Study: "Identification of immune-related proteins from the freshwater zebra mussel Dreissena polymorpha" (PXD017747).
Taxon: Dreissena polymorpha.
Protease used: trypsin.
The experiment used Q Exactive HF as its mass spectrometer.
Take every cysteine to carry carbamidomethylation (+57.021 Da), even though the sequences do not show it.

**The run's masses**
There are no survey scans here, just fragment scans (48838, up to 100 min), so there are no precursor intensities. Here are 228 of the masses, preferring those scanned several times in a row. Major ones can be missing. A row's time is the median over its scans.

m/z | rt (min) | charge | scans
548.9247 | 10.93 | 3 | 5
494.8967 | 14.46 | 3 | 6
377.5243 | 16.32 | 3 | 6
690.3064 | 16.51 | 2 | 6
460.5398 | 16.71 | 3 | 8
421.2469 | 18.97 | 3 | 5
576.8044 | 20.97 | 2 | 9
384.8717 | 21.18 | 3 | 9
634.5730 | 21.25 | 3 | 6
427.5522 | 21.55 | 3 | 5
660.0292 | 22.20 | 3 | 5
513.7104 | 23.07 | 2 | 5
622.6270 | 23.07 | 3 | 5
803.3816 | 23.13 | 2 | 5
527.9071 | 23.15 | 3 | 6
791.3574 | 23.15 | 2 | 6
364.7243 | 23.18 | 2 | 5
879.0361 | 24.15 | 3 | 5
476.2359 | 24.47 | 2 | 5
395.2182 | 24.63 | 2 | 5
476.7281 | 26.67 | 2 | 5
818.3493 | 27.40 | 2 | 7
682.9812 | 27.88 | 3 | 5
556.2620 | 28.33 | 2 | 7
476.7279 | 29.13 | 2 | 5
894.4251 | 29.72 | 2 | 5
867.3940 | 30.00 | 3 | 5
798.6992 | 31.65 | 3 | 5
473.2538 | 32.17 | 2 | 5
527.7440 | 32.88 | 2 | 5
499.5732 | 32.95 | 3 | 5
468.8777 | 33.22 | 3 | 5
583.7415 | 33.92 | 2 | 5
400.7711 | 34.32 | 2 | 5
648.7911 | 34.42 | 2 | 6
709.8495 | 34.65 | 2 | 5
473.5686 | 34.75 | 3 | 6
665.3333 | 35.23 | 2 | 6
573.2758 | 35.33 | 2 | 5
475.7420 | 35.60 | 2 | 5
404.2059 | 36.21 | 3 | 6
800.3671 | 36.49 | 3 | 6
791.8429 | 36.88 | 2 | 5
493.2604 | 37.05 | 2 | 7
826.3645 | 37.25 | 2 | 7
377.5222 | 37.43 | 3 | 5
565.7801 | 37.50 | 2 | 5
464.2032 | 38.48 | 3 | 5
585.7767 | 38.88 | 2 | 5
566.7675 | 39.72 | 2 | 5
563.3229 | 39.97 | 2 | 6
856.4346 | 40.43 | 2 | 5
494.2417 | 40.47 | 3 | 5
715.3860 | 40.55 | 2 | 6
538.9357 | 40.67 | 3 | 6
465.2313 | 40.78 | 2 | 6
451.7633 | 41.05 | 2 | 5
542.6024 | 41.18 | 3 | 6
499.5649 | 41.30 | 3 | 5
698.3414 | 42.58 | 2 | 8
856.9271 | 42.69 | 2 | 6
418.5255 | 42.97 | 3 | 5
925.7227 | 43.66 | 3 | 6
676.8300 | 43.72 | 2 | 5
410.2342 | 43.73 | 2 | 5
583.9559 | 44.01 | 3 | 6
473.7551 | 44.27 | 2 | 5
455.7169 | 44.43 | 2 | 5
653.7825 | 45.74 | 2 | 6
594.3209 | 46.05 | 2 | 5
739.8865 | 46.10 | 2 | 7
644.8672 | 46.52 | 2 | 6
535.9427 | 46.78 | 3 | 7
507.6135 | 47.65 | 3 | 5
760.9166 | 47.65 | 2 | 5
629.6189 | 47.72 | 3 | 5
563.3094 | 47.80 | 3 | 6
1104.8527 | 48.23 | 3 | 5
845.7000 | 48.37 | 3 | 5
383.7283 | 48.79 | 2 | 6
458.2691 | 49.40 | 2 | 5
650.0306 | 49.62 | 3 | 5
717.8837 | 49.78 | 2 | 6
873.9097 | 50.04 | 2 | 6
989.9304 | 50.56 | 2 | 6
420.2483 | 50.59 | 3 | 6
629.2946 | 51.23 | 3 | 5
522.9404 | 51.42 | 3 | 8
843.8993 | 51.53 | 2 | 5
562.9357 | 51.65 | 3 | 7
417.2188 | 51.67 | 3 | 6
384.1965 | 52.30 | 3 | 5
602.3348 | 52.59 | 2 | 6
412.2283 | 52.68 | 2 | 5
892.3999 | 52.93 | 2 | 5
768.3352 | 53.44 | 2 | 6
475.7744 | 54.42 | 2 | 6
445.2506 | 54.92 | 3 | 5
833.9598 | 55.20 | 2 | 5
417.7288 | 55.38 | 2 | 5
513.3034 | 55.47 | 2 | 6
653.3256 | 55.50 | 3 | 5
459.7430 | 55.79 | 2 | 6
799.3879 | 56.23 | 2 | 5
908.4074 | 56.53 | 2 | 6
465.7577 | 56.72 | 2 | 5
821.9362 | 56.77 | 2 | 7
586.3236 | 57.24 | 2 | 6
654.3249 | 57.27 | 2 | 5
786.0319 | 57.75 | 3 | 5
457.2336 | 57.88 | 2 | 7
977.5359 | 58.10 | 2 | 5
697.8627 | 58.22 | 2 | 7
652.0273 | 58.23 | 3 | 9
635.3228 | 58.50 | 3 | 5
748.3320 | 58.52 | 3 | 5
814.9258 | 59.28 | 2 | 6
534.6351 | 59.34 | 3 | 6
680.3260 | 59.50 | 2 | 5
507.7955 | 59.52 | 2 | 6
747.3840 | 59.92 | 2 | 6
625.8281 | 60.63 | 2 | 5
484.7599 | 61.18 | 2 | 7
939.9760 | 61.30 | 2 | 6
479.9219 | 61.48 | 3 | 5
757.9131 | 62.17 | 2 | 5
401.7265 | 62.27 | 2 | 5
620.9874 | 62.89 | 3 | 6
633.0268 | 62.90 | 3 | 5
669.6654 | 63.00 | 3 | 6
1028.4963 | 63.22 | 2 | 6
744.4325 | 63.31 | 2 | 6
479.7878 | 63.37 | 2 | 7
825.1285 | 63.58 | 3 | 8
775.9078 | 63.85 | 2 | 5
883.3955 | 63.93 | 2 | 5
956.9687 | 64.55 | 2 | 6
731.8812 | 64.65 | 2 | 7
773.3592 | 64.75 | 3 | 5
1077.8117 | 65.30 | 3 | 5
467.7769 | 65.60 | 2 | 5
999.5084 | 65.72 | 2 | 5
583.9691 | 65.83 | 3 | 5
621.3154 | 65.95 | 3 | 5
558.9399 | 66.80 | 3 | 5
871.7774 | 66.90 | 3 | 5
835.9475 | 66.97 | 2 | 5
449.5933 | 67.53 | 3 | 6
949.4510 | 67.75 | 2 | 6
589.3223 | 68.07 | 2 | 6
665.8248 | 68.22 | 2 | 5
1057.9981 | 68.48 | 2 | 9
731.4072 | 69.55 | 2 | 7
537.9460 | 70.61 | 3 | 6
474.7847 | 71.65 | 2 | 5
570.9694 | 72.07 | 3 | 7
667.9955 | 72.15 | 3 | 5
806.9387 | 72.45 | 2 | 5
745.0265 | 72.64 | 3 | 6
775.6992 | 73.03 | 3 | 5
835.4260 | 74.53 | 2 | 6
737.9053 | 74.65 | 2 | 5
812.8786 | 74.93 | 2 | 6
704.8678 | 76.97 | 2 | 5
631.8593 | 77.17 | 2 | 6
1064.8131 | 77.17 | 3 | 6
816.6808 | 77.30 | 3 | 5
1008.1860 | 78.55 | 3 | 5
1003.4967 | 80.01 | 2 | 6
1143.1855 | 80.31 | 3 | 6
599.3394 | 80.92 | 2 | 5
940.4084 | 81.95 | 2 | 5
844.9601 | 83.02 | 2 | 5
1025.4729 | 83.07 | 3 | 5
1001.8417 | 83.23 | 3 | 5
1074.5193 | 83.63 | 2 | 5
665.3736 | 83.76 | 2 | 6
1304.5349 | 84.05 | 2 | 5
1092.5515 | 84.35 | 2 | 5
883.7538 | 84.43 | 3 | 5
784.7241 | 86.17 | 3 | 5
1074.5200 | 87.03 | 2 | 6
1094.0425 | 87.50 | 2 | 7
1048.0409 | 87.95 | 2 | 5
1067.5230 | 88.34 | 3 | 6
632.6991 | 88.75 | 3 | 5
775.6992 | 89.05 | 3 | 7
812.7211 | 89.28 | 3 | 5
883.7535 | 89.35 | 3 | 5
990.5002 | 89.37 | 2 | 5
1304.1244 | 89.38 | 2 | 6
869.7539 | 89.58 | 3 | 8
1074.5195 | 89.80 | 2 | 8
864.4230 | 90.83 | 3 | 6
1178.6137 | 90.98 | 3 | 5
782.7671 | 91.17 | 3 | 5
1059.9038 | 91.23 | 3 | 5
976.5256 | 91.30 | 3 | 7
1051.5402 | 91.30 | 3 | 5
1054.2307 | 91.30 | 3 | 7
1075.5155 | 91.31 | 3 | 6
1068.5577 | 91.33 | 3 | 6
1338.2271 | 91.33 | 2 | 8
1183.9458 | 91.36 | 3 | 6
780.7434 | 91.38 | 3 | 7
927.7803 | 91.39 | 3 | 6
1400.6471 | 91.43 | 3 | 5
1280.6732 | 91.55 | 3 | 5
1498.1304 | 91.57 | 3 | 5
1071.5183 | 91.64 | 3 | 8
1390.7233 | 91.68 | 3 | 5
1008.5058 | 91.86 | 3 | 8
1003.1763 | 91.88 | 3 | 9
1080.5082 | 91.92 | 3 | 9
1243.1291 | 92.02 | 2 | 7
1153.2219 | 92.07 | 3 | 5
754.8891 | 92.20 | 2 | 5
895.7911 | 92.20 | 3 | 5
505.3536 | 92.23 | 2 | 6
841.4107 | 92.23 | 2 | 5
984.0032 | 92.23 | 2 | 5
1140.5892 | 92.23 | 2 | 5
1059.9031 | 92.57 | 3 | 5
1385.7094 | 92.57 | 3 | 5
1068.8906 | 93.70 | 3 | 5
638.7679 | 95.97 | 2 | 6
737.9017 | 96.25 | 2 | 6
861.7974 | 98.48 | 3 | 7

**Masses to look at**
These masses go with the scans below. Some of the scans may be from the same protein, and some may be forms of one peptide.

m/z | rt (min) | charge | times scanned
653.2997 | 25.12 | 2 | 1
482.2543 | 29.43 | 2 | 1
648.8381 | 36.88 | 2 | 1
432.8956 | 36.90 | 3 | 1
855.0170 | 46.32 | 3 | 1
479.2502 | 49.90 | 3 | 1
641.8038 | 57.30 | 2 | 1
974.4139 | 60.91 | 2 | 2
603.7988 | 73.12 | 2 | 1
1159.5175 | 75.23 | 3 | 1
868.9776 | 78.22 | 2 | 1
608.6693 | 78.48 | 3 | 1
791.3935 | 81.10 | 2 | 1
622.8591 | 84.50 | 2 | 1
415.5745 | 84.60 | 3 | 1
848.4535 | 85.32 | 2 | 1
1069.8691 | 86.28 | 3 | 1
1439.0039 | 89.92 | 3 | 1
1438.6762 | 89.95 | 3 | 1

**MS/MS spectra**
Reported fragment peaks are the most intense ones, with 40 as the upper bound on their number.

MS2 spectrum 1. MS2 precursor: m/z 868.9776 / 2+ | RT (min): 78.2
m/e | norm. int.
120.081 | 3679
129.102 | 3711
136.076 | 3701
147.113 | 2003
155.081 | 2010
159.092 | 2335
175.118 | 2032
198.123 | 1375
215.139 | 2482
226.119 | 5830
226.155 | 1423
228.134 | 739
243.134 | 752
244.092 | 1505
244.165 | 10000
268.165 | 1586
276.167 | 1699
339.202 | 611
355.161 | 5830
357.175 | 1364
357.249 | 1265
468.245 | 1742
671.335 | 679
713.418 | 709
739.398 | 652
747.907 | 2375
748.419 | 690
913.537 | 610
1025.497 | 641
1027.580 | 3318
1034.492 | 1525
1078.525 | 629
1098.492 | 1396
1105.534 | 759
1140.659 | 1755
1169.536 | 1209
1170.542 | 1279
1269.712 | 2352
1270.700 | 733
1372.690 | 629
Peak assignments:
* 129.102 = y1-H2O
* 147.113 = y1
* 215.139 = a2
* 226.155 = y2-H2O
* 243.134 = b2
* 244.165 = y2
* 355.161 = int(EPQ)
* 357.175 = int(EIN)
* 357.249 = y3
* 468.245 = b4
* 713.418 = y6
* 739.398 = y13-NH3^2
* 747.907 = y13^2
* 913.537 = y8
* 1027.580 = y9
* 1140.659 = y10
* 1269.712 = y11
Interpretation: IEPQEINSINELLPK, 0.99
Source protein: VWFD domain-containing protein (DPMN_056666, A0A9D4HTT9)

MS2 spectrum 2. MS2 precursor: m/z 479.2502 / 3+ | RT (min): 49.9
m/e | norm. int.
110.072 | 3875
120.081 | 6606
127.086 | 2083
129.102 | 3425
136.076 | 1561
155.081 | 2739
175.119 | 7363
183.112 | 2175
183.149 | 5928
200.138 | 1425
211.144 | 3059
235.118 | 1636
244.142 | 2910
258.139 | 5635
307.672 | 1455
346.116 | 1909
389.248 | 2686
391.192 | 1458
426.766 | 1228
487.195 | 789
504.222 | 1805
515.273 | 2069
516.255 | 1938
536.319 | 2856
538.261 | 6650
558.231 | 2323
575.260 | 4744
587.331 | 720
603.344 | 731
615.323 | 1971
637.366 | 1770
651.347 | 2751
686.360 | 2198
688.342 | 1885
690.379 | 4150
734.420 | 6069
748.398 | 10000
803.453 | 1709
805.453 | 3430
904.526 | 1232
Peak assignments:
* 120.081 = imm. F
* 175.119 = y1
* 183.149 = int(IP-CO)
* 211.144 = int(IP)
* 346.116 = int(CNA)
* 391.192 = y3
* 487.195 = b4-NH3
* 504.222 = b4
* 515.273 = y9-NH3^2
* 538.261 = y4
* 558.231 = b5-NH3
* 575.260 = b5
* 651.347 = y5
* 688.342 = b6
* 748.398 = y6
Interpretation: KTCNAIPIFTDR, 0.99
Source protein: VWFD domain-containing protein (DPMN_056666, A0A9D4HTT9)

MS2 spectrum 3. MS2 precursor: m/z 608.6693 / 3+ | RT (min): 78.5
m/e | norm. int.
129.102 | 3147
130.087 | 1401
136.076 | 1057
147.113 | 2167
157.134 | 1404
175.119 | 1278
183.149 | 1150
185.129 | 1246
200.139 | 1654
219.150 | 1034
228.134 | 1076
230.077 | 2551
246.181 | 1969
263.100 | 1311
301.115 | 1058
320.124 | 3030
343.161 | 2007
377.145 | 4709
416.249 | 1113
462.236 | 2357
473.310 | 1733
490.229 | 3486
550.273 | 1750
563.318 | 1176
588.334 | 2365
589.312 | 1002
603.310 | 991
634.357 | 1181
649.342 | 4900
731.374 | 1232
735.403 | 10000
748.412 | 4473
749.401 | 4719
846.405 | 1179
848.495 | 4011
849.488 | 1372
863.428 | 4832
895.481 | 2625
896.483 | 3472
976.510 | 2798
Peak assignments:
* 129.102 = y1-H2O
* 130.087 = y1-NH3
* 147.113 = y1
* 246.181 = y2
* 301.115 = int(ADN)
* 343.161 = int(DNL)
* 377.145 = int(FDN)
* 416.249 = b4
* 473.310 = y4
* 490.229 = int(IFDN)
* 563.318 = b5
* 588.334 = y5
* 634.357 = b6
* 731.374 = b7-H2O
* 735.403 = y6
* 846.405 = b8-NH3
* 848.495 = y7
* 863.428 = b8
* 976.510 = b9
Interpretation: KTSVFADNLIFDNLVK, 0.99
Source protein: VWFD domain-containing protein (DPMN_056666, A0A9D4HTT9)

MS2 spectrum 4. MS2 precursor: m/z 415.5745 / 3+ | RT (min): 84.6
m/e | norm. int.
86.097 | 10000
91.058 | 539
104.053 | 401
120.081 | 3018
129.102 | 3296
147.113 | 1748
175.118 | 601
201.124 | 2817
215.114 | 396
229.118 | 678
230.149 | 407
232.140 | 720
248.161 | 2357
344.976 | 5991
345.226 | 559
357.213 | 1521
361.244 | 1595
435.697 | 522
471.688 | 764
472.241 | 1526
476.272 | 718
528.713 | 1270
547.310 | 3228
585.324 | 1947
Peak assignments:
* 86.097 = imm. L/I
* 129.102 = y1-H2O
* 147.113 = y1
* 201.124 = a2
* 229.118 = b2
* 230.149 = y2-H2O
* 248.161 = y2
* 357.213 = b3
* 361.244 = y3
* 472.241 = b4
* 476.272 = y4
* 547.310 = y5
* 585.324 = b5
Interpretation: DIKDLIADLTK, 0.99
Source protein: Uncharacterized protein (DPMN_121039, A0A9D4JP42)

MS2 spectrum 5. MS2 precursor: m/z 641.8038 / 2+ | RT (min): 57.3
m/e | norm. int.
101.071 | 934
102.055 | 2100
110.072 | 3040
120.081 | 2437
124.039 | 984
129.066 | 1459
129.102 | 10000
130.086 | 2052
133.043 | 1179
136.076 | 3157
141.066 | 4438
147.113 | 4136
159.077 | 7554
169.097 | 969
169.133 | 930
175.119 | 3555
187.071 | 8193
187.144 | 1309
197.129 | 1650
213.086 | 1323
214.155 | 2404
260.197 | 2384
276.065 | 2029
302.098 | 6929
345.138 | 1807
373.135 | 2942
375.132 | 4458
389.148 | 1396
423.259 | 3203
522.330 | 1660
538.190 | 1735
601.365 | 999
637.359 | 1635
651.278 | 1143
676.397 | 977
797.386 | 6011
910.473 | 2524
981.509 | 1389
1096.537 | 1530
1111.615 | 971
Peak assignments:
* 102.055 = imm. E
* 129.102 = y1-H2O
* 130.086 = y1-NH3
* 133.043 = imm. C(cam)
* 136.076 = imm. Y
* 147.113 = y1
* 159.077 = a2
* 187.071 = b2
* 260.197 = y2
* 276.065 = int(CD)
* 302.098 = b3
* 345.138 = a4
* 373.135 = b4
* 375.132 = int(CDV)
* 389.148 = int(ICD)
* 423.259 = y3
* 522.330 = y4
* 637.359 = y5
* 797.386 = y6
* 910.473 = y7
* 981.509 = y8
* 1096.537 = y9
Interpretation: GEDAICDVYLK, 0.99
Source protein: VWFD domain-containing protein (DPMN_056666, A0A9D4HTT9)

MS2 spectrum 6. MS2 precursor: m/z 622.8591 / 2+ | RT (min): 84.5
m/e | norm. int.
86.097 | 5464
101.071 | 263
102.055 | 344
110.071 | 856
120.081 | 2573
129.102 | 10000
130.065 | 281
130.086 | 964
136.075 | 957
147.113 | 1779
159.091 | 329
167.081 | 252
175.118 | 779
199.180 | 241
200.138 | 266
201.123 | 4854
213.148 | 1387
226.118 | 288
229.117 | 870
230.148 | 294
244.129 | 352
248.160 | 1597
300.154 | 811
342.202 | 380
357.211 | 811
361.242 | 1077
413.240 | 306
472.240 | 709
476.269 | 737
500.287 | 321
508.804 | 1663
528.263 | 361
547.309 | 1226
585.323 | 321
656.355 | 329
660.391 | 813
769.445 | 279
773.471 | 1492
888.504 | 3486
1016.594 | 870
Same neutral mass as scan 4, in a different charge state and at about the same time. Shared peaks include scan 4's b3, b4, b5, y1, y2, y3, y4 and y5.
Peak assignments:
* 86.097 = imm. L/I
* 129.102 = y1-H2O
* 130.086 = y1-NH3
* 147.113 = y1
* 201.123 = a2
* 229.117 = b2
* 230.148 = y2-H2O
* 244.129 = int(KD)
* 248.160 = y2
* 300.154 = int(IAD)
* 342.202 = int(DLI)
* 357.211 = b3
* 361.242 = y3
* 413.240 = int(DLIA)
* 472.240 = b4
* 476.269 = y4
* 500.287 = y9-NH3^2
* 508.804 = y9^2
* 547.309 = y5
* 585.323 = b5
* 660.391 = y6
* 769.445 = b7
* 773.471 = y7
* 888.504 = y8
* 1016.594 = y9
Interpretation: DIKDLIADLTK, 0.99
Source protein: Uncharacterized protein (DPMN_121039, A0A9D4JP42)

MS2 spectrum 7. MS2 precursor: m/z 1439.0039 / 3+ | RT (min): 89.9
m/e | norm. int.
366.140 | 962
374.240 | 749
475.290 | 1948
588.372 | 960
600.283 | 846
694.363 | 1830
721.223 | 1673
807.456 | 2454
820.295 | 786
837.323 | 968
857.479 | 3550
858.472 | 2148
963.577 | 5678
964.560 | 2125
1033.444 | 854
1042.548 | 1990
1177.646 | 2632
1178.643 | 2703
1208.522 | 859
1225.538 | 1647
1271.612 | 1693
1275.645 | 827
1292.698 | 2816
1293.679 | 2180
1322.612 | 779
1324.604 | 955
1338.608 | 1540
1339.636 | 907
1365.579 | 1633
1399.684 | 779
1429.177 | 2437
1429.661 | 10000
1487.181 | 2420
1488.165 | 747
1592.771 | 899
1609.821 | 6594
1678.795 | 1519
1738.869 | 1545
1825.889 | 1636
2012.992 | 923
Peak assignments:
* 374.240 = y3
* 475.290 = y4
* 588.372 = y5
* 600.283 = int(PASACI)
* 721.223 = b6-NH3
* 820.295 = b7-NH3
* 837.323 = b7
* 857.479 = y8
* 1042.548 = y10
* 1208.522 = b10-NH3
* 1225.538 = b10
* 1271.612 = y12
* 1324.604 = y23^2
* 1338.608 = b11
* 1399.684 = y13
* 1592.771 = y15-NH3
* 1609.821 = y15
* 1738.869 = y16
Interpretation: CADNNYVFQLIPASACIEAYCLEPLQDNGQGPDITNLK via the M+3 peak, 0.90
Source protein: VWFD domain-containing protein (DPMN_056666, A0A9D4HTT9)

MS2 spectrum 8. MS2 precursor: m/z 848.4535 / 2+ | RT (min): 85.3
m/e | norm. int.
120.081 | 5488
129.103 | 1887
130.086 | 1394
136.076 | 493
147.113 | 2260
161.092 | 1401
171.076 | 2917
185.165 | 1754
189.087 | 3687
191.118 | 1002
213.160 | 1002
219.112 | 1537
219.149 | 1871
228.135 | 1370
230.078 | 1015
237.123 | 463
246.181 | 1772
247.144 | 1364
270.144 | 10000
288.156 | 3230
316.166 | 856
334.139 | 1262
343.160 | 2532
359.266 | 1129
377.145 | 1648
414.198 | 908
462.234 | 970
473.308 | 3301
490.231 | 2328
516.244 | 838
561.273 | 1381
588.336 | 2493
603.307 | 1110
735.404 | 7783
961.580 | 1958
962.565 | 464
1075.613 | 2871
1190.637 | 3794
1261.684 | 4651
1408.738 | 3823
Compared with scan 3, the neutral mass is about 128.09 Da lighter. The peaks in common include that scan's y1, y2, y4, y5 and y6. Shifted by that mass: scan 3's b4 to 288.156 (b3 here).
Peak assignments:
* 120.081 = imm. F
* 129.103 = y1-H2O
* 130.086 = y1-NH3
* 147.113 = y1
* 161.092 = a2
* 171.076 = b2-H2O
* 185.165 = int(LV-CO)
* 189.087 = b2
* 191.118 = int(FA-CO)
* 213.160 = int(LV)
* 219.112 = int(FA)
* 219.149 = int(VF-CO)
* 228.135 = int(NL)
* 230.078 = int(DN)
* 246.181 = y2
* 247.144 = int(VF)
* 270.144 = b3-H2O
* 288.156 = b3
* 334.139 = int(FAD)
* 343.160 = int(DNL)
* 359.266 = y3
* 377.145 = int(FDN)
* 414.198 = int(ADNL)
* 473.308 = y4
* 490.231 = int(IFDN)
* 588.336 = y5
* 735.404 = y6
* 961.580 = y8
* 1075.613 = y9
* 1190.637 = y10
* 1261.684 = y11
* 1408.738 = y12
Interpretation: TSVFADNLIFDNLVK, 0.99
Source protein: VWFD domain-containing protein (DPMN_056666, A0A9D4HTT9)

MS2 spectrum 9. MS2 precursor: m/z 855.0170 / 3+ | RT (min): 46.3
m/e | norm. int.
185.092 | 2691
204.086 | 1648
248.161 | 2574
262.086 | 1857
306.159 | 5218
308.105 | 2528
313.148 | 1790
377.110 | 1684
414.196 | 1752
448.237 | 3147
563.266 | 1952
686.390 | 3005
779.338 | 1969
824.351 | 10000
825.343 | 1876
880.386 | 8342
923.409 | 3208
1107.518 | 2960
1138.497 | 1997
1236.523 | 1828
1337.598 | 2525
Peak assignments:
* 248.161 = y2
* 308.105 = b2
* 313.148 = int(PTN)
* 377.110 = int(TCD)
* 414.196 = int(QTPS)
* 448.237 = y4
* 563.266 = y5
* 824.351 = y7
* 923.409 = y8
* 1138.497 = y10
Interpretation: FCTCDEQTPSPTNTVTCDAETK via the M+1 peak, 0.60 or FCTCDEQTPSPTN(deam)TVTCDAETK, 0.20 or FCTCDEQ(deam)TPSPTNTVTCDAETK, 0.10
Either deamidation, or the instrument picked a heavier isotope.
Source protein: VWFD domain-containing protein (DPMN_056666, A0A9D4HTT9)

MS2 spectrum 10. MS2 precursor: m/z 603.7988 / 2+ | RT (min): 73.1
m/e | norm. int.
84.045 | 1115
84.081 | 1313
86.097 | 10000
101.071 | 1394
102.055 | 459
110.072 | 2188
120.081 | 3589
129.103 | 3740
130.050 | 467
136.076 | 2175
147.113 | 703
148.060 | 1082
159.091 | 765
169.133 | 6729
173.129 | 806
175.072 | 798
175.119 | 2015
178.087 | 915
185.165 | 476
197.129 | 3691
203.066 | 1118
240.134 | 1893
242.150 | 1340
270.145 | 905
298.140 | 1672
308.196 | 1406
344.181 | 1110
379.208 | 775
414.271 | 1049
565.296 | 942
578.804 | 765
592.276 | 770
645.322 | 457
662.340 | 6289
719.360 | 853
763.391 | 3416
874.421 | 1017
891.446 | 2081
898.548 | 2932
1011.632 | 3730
Peak assignments:
* 84.045 = imm. Q-NH3
* 86.097 = imm. L/I
* 101.071 = imm. Q
* 120.081 = imm. F
* 159.091 = imm. W
* 175.072 = a2
* 175.119 = y1
* 203.066 = b2
* 242.150 = int(LQ)
* 298.140 = b3-H2O
* 379.208 = y3
* 565.296 = y4
* 645.322 = y5-NH3
* 662.340 = y5
* 763.391 = y6
* 874.421 = y7-NH3
* 891.446 = y7
Interpretation: DSLQTPWGFR, 0.99
Source protein: PDZ domain-containing protein (DPMN_024123, A0A9D4RAH7)

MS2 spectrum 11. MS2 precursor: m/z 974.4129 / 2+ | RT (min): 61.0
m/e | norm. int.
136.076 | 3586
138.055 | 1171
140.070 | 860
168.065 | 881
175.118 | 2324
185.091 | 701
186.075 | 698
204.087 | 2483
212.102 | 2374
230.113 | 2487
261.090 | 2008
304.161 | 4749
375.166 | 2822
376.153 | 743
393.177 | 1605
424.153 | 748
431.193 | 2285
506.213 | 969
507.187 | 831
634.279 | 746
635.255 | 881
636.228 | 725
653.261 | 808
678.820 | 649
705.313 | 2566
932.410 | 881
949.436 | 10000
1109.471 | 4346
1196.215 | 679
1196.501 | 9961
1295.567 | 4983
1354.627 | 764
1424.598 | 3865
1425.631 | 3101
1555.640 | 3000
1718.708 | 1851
Peak assignments:
* 136.076 = imm. Y
* 175.118 = y1
* 212.102 = b2-H2O
* 230.113 = b2
* 261.090 = int(ME)
* 304.161 = y2
* 375.166 = b3-H2O
* 376.153 = b3-NH3
* 393.177 = b3
* 424.153 = int(YME)
* 506.213 = y4
* 507.187 = b4-NH3
* 634.279 = y5
* 635.255 = b5-H2O
* 636.228 = b5-NH3
* 653.261 = b5
* 705.313 = y6
* 932.410 = y8-NH3
* 949.436 = y8
* 1109.471 = y9
* 1196.501 = y10
* 1295.567 = y11
* 1424.598 = y12
* 1555.640 = y13
* 1718.708 = y14
Interpretation: QTYMEVSCPFAQSDER, 0.99
Source protein: VWFD domain-containing protein (DPMN_056666, A0A9D4HTT9)

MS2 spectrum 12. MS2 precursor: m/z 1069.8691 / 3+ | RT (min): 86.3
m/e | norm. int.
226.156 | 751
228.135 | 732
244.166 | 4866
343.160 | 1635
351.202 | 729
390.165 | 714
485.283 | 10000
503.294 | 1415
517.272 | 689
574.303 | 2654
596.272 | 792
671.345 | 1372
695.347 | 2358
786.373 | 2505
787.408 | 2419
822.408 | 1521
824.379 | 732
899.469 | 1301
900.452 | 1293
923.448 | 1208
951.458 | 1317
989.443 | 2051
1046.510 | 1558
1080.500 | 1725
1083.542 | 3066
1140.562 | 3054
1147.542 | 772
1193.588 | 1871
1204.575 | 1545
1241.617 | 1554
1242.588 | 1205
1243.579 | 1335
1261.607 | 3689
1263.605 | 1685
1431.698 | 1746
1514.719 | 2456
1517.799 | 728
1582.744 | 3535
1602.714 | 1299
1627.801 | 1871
Peak assignments:
* 226.156 = y2-H2O
* 228.135 = int(GLG)
* 244.166 = y2
* 517.272 = y4
* 574.303 = y5
* 695.347 = b6
* 787.408 = y7
* 923.448 = b8
* 1046.510 = y9
* 1147.542 = y10
* 1204.575 = y11
* 1243.579 = y12-H2O
* 1261.607 = y12
* 1431.698 = y14
Interpretation: VAVFDYVEPTPIGTTWGLGGTCVNVGCIPK, 0.90
Source protein: Uncharacterized protein (DPMN_121039, A0A9D4JP42)

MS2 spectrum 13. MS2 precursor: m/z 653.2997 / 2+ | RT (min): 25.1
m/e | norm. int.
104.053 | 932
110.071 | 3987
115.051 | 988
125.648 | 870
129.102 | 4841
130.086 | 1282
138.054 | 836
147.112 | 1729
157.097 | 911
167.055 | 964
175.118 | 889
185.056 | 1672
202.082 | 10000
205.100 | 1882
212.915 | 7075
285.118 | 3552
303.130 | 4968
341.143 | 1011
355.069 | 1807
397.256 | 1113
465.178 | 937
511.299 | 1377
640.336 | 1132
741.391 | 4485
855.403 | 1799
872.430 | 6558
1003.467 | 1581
Peak assignments:
* 104.053 = imm. M
* 110.071 = imm. H
* 129.102 = y1-H2O
* 130.086 = y1-NH3
* 147.112 = y1
* 185.056 = b2-NH3
* 202.082 = b2
* 285.118 = b3-H2O
* 303.130 = b3
* 397.256 = y3
* 511.299 = y4
* 640.336 = y5
* 741.391 = y6
* 855.403 = y7-NH3
* 872.430 = y7
* 1003.467 = y8
Interpretation: SNTMMTENHLK, 0.99
Source protein: VWFD domain-containing protein (DPMN_056666, A0A9D4HTT9)

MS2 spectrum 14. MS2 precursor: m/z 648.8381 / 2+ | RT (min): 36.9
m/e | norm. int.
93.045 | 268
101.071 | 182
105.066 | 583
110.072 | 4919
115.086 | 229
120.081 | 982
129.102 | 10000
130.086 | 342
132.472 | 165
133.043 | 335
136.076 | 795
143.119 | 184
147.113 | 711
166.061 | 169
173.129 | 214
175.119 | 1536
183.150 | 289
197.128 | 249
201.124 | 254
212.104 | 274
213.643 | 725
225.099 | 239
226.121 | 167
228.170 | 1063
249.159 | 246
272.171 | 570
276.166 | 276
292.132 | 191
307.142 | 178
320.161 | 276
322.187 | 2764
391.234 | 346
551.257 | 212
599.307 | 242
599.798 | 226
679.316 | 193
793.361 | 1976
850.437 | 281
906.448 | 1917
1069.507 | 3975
Peak assignments:
* 101.071 = imm. Q
* 120.081 = imm. F
* 136.076 = imm. Y
* 175.119 = y1
* 228.170 = b2
* 322.187 = y2
* 391.234 = b3
* 551.257 = y4
* 599.307 = y9^2
* 679.316 = y5
* 793.361 = y6
* 906.448 = y7
* 1069.507 = y8
Interpretation: VKYLNQNDFR, 0.99
Source protein: VWFD domain-containing protein (DPMN_056666, A0A9D4HTT9)

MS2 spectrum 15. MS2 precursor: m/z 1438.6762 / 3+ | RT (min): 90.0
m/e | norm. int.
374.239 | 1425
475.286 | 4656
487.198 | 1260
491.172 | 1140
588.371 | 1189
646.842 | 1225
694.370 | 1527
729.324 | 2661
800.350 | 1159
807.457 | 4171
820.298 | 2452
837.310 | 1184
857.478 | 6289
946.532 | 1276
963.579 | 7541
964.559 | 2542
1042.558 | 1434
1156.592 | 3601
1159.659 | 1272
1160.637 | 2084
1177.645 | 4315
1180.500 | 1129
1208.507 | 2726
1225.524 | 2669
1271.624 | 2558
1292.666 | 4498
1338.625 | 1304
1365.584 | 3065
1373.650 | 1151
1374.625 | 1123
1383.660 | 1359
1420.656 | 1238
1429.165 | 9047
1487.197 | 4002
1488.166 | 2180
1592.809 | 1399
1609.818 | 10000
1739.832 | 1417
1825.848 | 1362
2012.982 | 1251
Peak assignments:
* 374.239 = y3
* 475.286 = y4
* 487.198 = int(PASAC)
* 588.371 = y5
* 820.298 = b7-NH3
* 837.310 = b7
* 857.478 = y8
* 1042.558 = y10
* 1156.592 = y11
* 1208.507 = b10-NH3
* 1225.524 = b10
* 1271.624 = y12
* 1338.625 = b11
* 1592.809 = y15-NH3
* 1609.818 = y15
Interpretation: CADNNYVFQLIPASACIEAYCLEPLQDNGQGPDITNLK via the M+2 peak, 0.90
Source protein: VWFD domain-containing protein (DPMN_056666, A0A9D4HTT9)

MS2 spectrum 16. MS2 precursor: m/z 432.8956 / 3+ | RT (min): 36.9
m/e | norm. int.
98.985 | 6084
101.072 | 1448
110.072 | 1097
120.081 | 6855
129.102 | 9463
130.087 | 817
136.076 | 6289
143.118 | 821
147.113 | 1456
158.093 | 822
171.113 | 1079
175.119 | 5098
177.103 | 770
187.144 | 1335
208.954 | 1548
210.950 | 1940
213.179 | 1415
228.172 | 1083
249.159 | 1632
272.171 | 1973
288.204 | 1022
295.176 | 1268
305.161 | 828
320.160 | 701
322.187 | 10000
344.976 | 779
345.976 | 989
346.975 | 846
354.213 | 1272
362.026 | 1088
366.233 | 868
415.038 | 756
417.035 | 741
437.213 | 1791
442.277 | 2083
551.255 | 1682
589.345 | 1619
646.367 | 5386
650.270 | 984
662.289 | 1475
The same neutral mass as scan 14, in a different charge state and at about the same time. Shared peaks include that scan's b2, y1, y2 and y4.
Peak assignments:
* 101.072 = imm. Q
* 120.081 = imm. F
* 136.076 = imm. Y
* 158.093 = y1-NH3
* 175.119 = y1
* 228.172 = b2
* 305.161 = y2-NH3
* 322.187 = y2
* 437.213 = y3
* 551.255 = y4
* 662.289 = y5-NH3
Interpretation: VKYLNQNDFR, 0.99
Source protein: VWFD domain-containing protein (DPMN_056666, A0A9D4HTT9)

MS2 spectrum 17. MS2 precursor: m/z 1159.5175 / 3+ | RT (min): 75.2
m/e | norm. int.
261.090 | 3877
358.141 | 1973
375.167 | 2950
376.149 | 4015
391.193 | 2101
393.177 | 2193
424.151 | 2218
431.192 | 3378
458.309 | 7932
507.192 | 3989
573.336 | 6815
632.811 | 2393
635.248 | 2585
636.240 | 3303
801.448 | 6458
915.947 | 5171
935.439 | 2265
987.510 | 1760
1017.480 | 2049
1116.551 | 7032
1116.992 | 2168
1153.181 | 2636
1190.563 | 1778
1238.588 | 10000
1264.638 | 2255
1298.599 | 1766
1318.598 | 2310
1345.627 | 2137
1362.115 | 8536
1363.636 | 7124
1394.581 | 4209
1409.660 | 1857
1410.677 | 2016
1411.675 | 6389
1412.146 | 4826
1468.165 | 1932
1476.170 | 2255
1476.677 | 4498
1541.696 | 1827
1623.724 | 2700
Peak assignments:
* 261.090 = int(ME)
* 375.167 = b3-H2O
* 376.149 = b3-NH3
* 393.177 = b3
* 424.151 = int(YME)
* 458.309 = y4
* 507.192 = b4-NH3
* 573.336 = y5
* 635.248 = b5-H2O
* 636.240 = b5-NH3
* 801.448 = y7
* 915.947 = y16^2
* 987.510 = y9
* 1116.551 = y10
* 1153.181 = precursor-NH3^3
* 1238.588 = y22^2
* 1318.598 = y23^2
* 1345.627 = y12
* 1362.115 = y24^2
* 1476.170 = y26^2
* 1476.677 = y26^2 iso1
* 1541.696 = y27^2
Interpretation: QTYMEVSCPFAQSDERTVNDEADIDDIVAR via the M+2 peak, 0.90
Source protein: VWFD domain-containing protein (DPMN_056666, A0A9D4HTT9)

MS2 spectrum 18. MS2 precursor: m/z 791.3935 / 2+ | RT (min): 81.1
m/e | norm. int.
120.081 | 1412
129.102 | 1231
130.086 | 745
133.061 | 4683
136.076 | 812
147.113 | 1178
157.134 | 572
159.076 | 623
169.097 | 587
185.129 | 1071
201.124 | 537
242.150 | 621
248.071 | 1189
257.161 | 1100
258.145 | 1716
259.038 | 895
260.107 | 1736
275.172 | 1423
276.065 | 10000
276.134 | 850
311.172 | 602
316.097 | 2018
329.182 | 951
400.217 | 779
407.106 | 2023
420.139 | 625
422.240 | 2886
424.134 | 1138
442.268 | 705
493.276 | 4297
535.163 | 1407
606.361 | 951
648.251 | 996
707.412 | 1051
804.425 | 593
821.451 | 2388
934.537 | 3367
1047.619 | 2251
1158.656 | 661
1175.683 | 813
Peak assignments:
* 120.081 = imm. F
* 129.102 = y1-H2O
* 130.086 = y1-NH3
* 147.113 = y1
* 157.134 = int(IA-CO)
* 185.129 = int(IA)
* 242.150 = int(QL)
* 248.071 = a2
* 257.161 = y2-H2O
* 258.145 = y2-NH3
* 260.107 = int(MQ)
* 275.172 = y2
* 276.065 = b2
* 276.134 = int(FQ)
* 311.172 = int(LNT-H2O)
* 329.182 = int(LNT)
* 400.217 = int(NTIA)
* 407.106 = b3
* 420.139 = int(CMQ)
* 422.240 = y3
* 442.268 = int(LLNT)
* 493.276 = y4
* 535.163 = b4
* 606.361 = y5
* 648.251 = b5
* 707.412 = y6
* 804.425 = y7-NH3
* 821.451 = y7
* 934.537 = y8
* 1047.619 = y9
* 1158.656 = y10-NH3
* 1175.683 = y10
Interpretation: DCMQLLNTIAFQK, 0.99
Source protein: VWFD domain-containing protein (DPMN_056666, A0A9D4HTT9)

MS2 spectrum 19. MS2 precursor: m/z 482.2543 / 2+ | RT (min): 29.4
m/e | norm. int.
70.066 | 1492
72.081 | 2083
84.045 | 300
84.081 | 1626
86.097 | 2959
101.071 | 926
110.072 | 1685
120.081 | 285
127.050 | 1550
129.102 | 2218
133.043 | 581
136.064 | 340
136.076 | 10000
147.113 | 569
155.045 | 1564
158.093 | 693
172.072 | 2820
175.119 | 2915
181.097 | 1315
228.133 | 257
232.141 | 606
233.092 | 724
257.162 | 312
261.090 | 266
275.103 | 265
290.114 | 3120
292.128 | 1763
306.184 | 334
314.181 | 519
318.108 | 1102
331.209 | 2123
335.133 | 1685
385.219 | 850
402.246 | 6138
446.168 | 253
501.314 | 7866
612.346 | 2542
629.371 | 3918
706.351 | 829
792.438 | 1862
Peak assignments:
* 72.081 = imm. V
* 84.045 = imm. Q-NH3
* 101.071 = imm. Q
* 136.076 = imm. Y
* 155.045 = b2-NH3
* 158.093 = y1-NH3
* 172.072 = b2
* 175.119 = y1
* 228.133 = int(QV)
* 257.162 = y2-NH3
* 292.128 = int(YQ)
* 314.181 = y3-NH3
* 318.108 = b3-NH3
* 331.209 = y3
* 335.133 = b3
* 385.219 = y4-NH3
* 402.246 = y4
* 446.168 = b4-NH3
* 501.314 = y5
* 612.346 = y6-NH3
* 629.371 = y6
* 792.438 = y7
Interpretation: GNYQVAGVR, 0.99
Source protein: VWFD domain-containing protein (DPMN_056666, A0A9D4HTT9)

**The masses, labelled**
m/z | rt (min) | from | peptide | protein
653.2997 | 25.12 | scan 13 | SNTMMTENHLK | VWFD domain-containing protein (A0A9D4HTT9)
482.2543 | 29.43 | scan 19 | GNYQVAGVR | VWFD domain-containing protein (A0A9D4HTT9)
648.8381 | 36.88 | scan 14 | VKYLNQNDFR | VWFD domain-containing protein (A0A9D4HTT9)
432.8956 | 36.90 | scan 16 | VKYLNQNDFR | VWFD domain-containing protein (A0A9D4HTT9)
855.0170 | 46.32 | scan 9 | FCTCDEQTPSPTNTVTCDAETK via the M+1 peak (uncertain) | VWFD domain-containing protein (A0A9D4HTT9)
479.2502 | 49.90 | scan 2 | KTCNAIPIFTDR | VWFD domain-containing protein (A0A9D4HTT9)
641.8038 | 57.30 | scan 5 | GEDAICDVYLK | VWFD domain-containing protein (A0A9D4HTT9)
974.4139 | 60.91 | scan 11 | QTYMEVSCPFAQSDER | VWFD domain-containing protein (A0A9D4HTT9)
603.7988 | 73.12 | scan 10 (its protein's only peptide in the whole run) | DSLQTPWGFR | PDZ domain-containing protein (A0A9D4RAH7) (rests on one peptide)
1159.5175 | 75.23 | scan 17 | QTYMEVSCPFAQSDERTVNDEADIDDIVAR via the M+2 peak | VWFD domain-containing protein (A0A9D4HTT9)
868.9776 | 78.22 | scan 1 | IEPQEINSINELLPK | VWFD domain-containing protein (A0A9D4HTT9)
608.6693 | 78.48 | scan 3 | KTSVFADNLIFDNLVK | VWFD domain-containing protein (A0A9D4HTT9)
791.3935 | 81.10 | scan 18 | DCMQLLNTIAFQK | VWFD domain-containing protein (A0A9D4HTT9)
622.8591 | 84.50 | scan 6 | DIKDLIADLTK | Uncharacterized protein (A0A9D4JP42)
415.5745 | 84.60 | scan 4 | DIKDLIADLTK | Uncharacterized protein (A0A9D4JP42)
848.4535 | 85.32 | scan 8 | TSVFADNLIFDNLVK | VWFD domain-containing protein (A0A9D4HTT9)
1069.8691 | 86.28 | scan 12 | VAVFDYVEPTPIGTTWGLGGTCVNVGCIPK | Uncharacterized protein (A0A9D4JP42)
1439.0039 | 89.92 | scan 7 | CADNNYVFQLIPASACIEAYCLEPLQDNGQGPDITNLK via the M+3 peak | VWFD domain-containing protein (A0A9D4HTT9)
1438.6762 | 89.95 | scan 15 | CADNNYVFQLIPASACIEAYCLEPLQDNGQGPDITNLK via the M+2 peak | VWFD domain-containing protein (A0A9D4HTT9)

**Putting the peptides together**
- Scans 1, 2, 3, 5, 7, 8, 9, 11, 13, 14, 15, 16, 17, 18 and 19: 13 peptides of VWFD domain-containing protein (DPMN_056666, A0A9D4HTT9). These scans cover residues 44-54, 118-155, 210-230, 595-628, 686-698, 847-862 and 865-918 of its 1013 residues.
- Scans 4, 6 and 12: 2 peptides of Uncharacterized protein (DPMN_121039, A0A9D4JP42). These scans cover residues 52-62 and 181-210 of its 284 residues.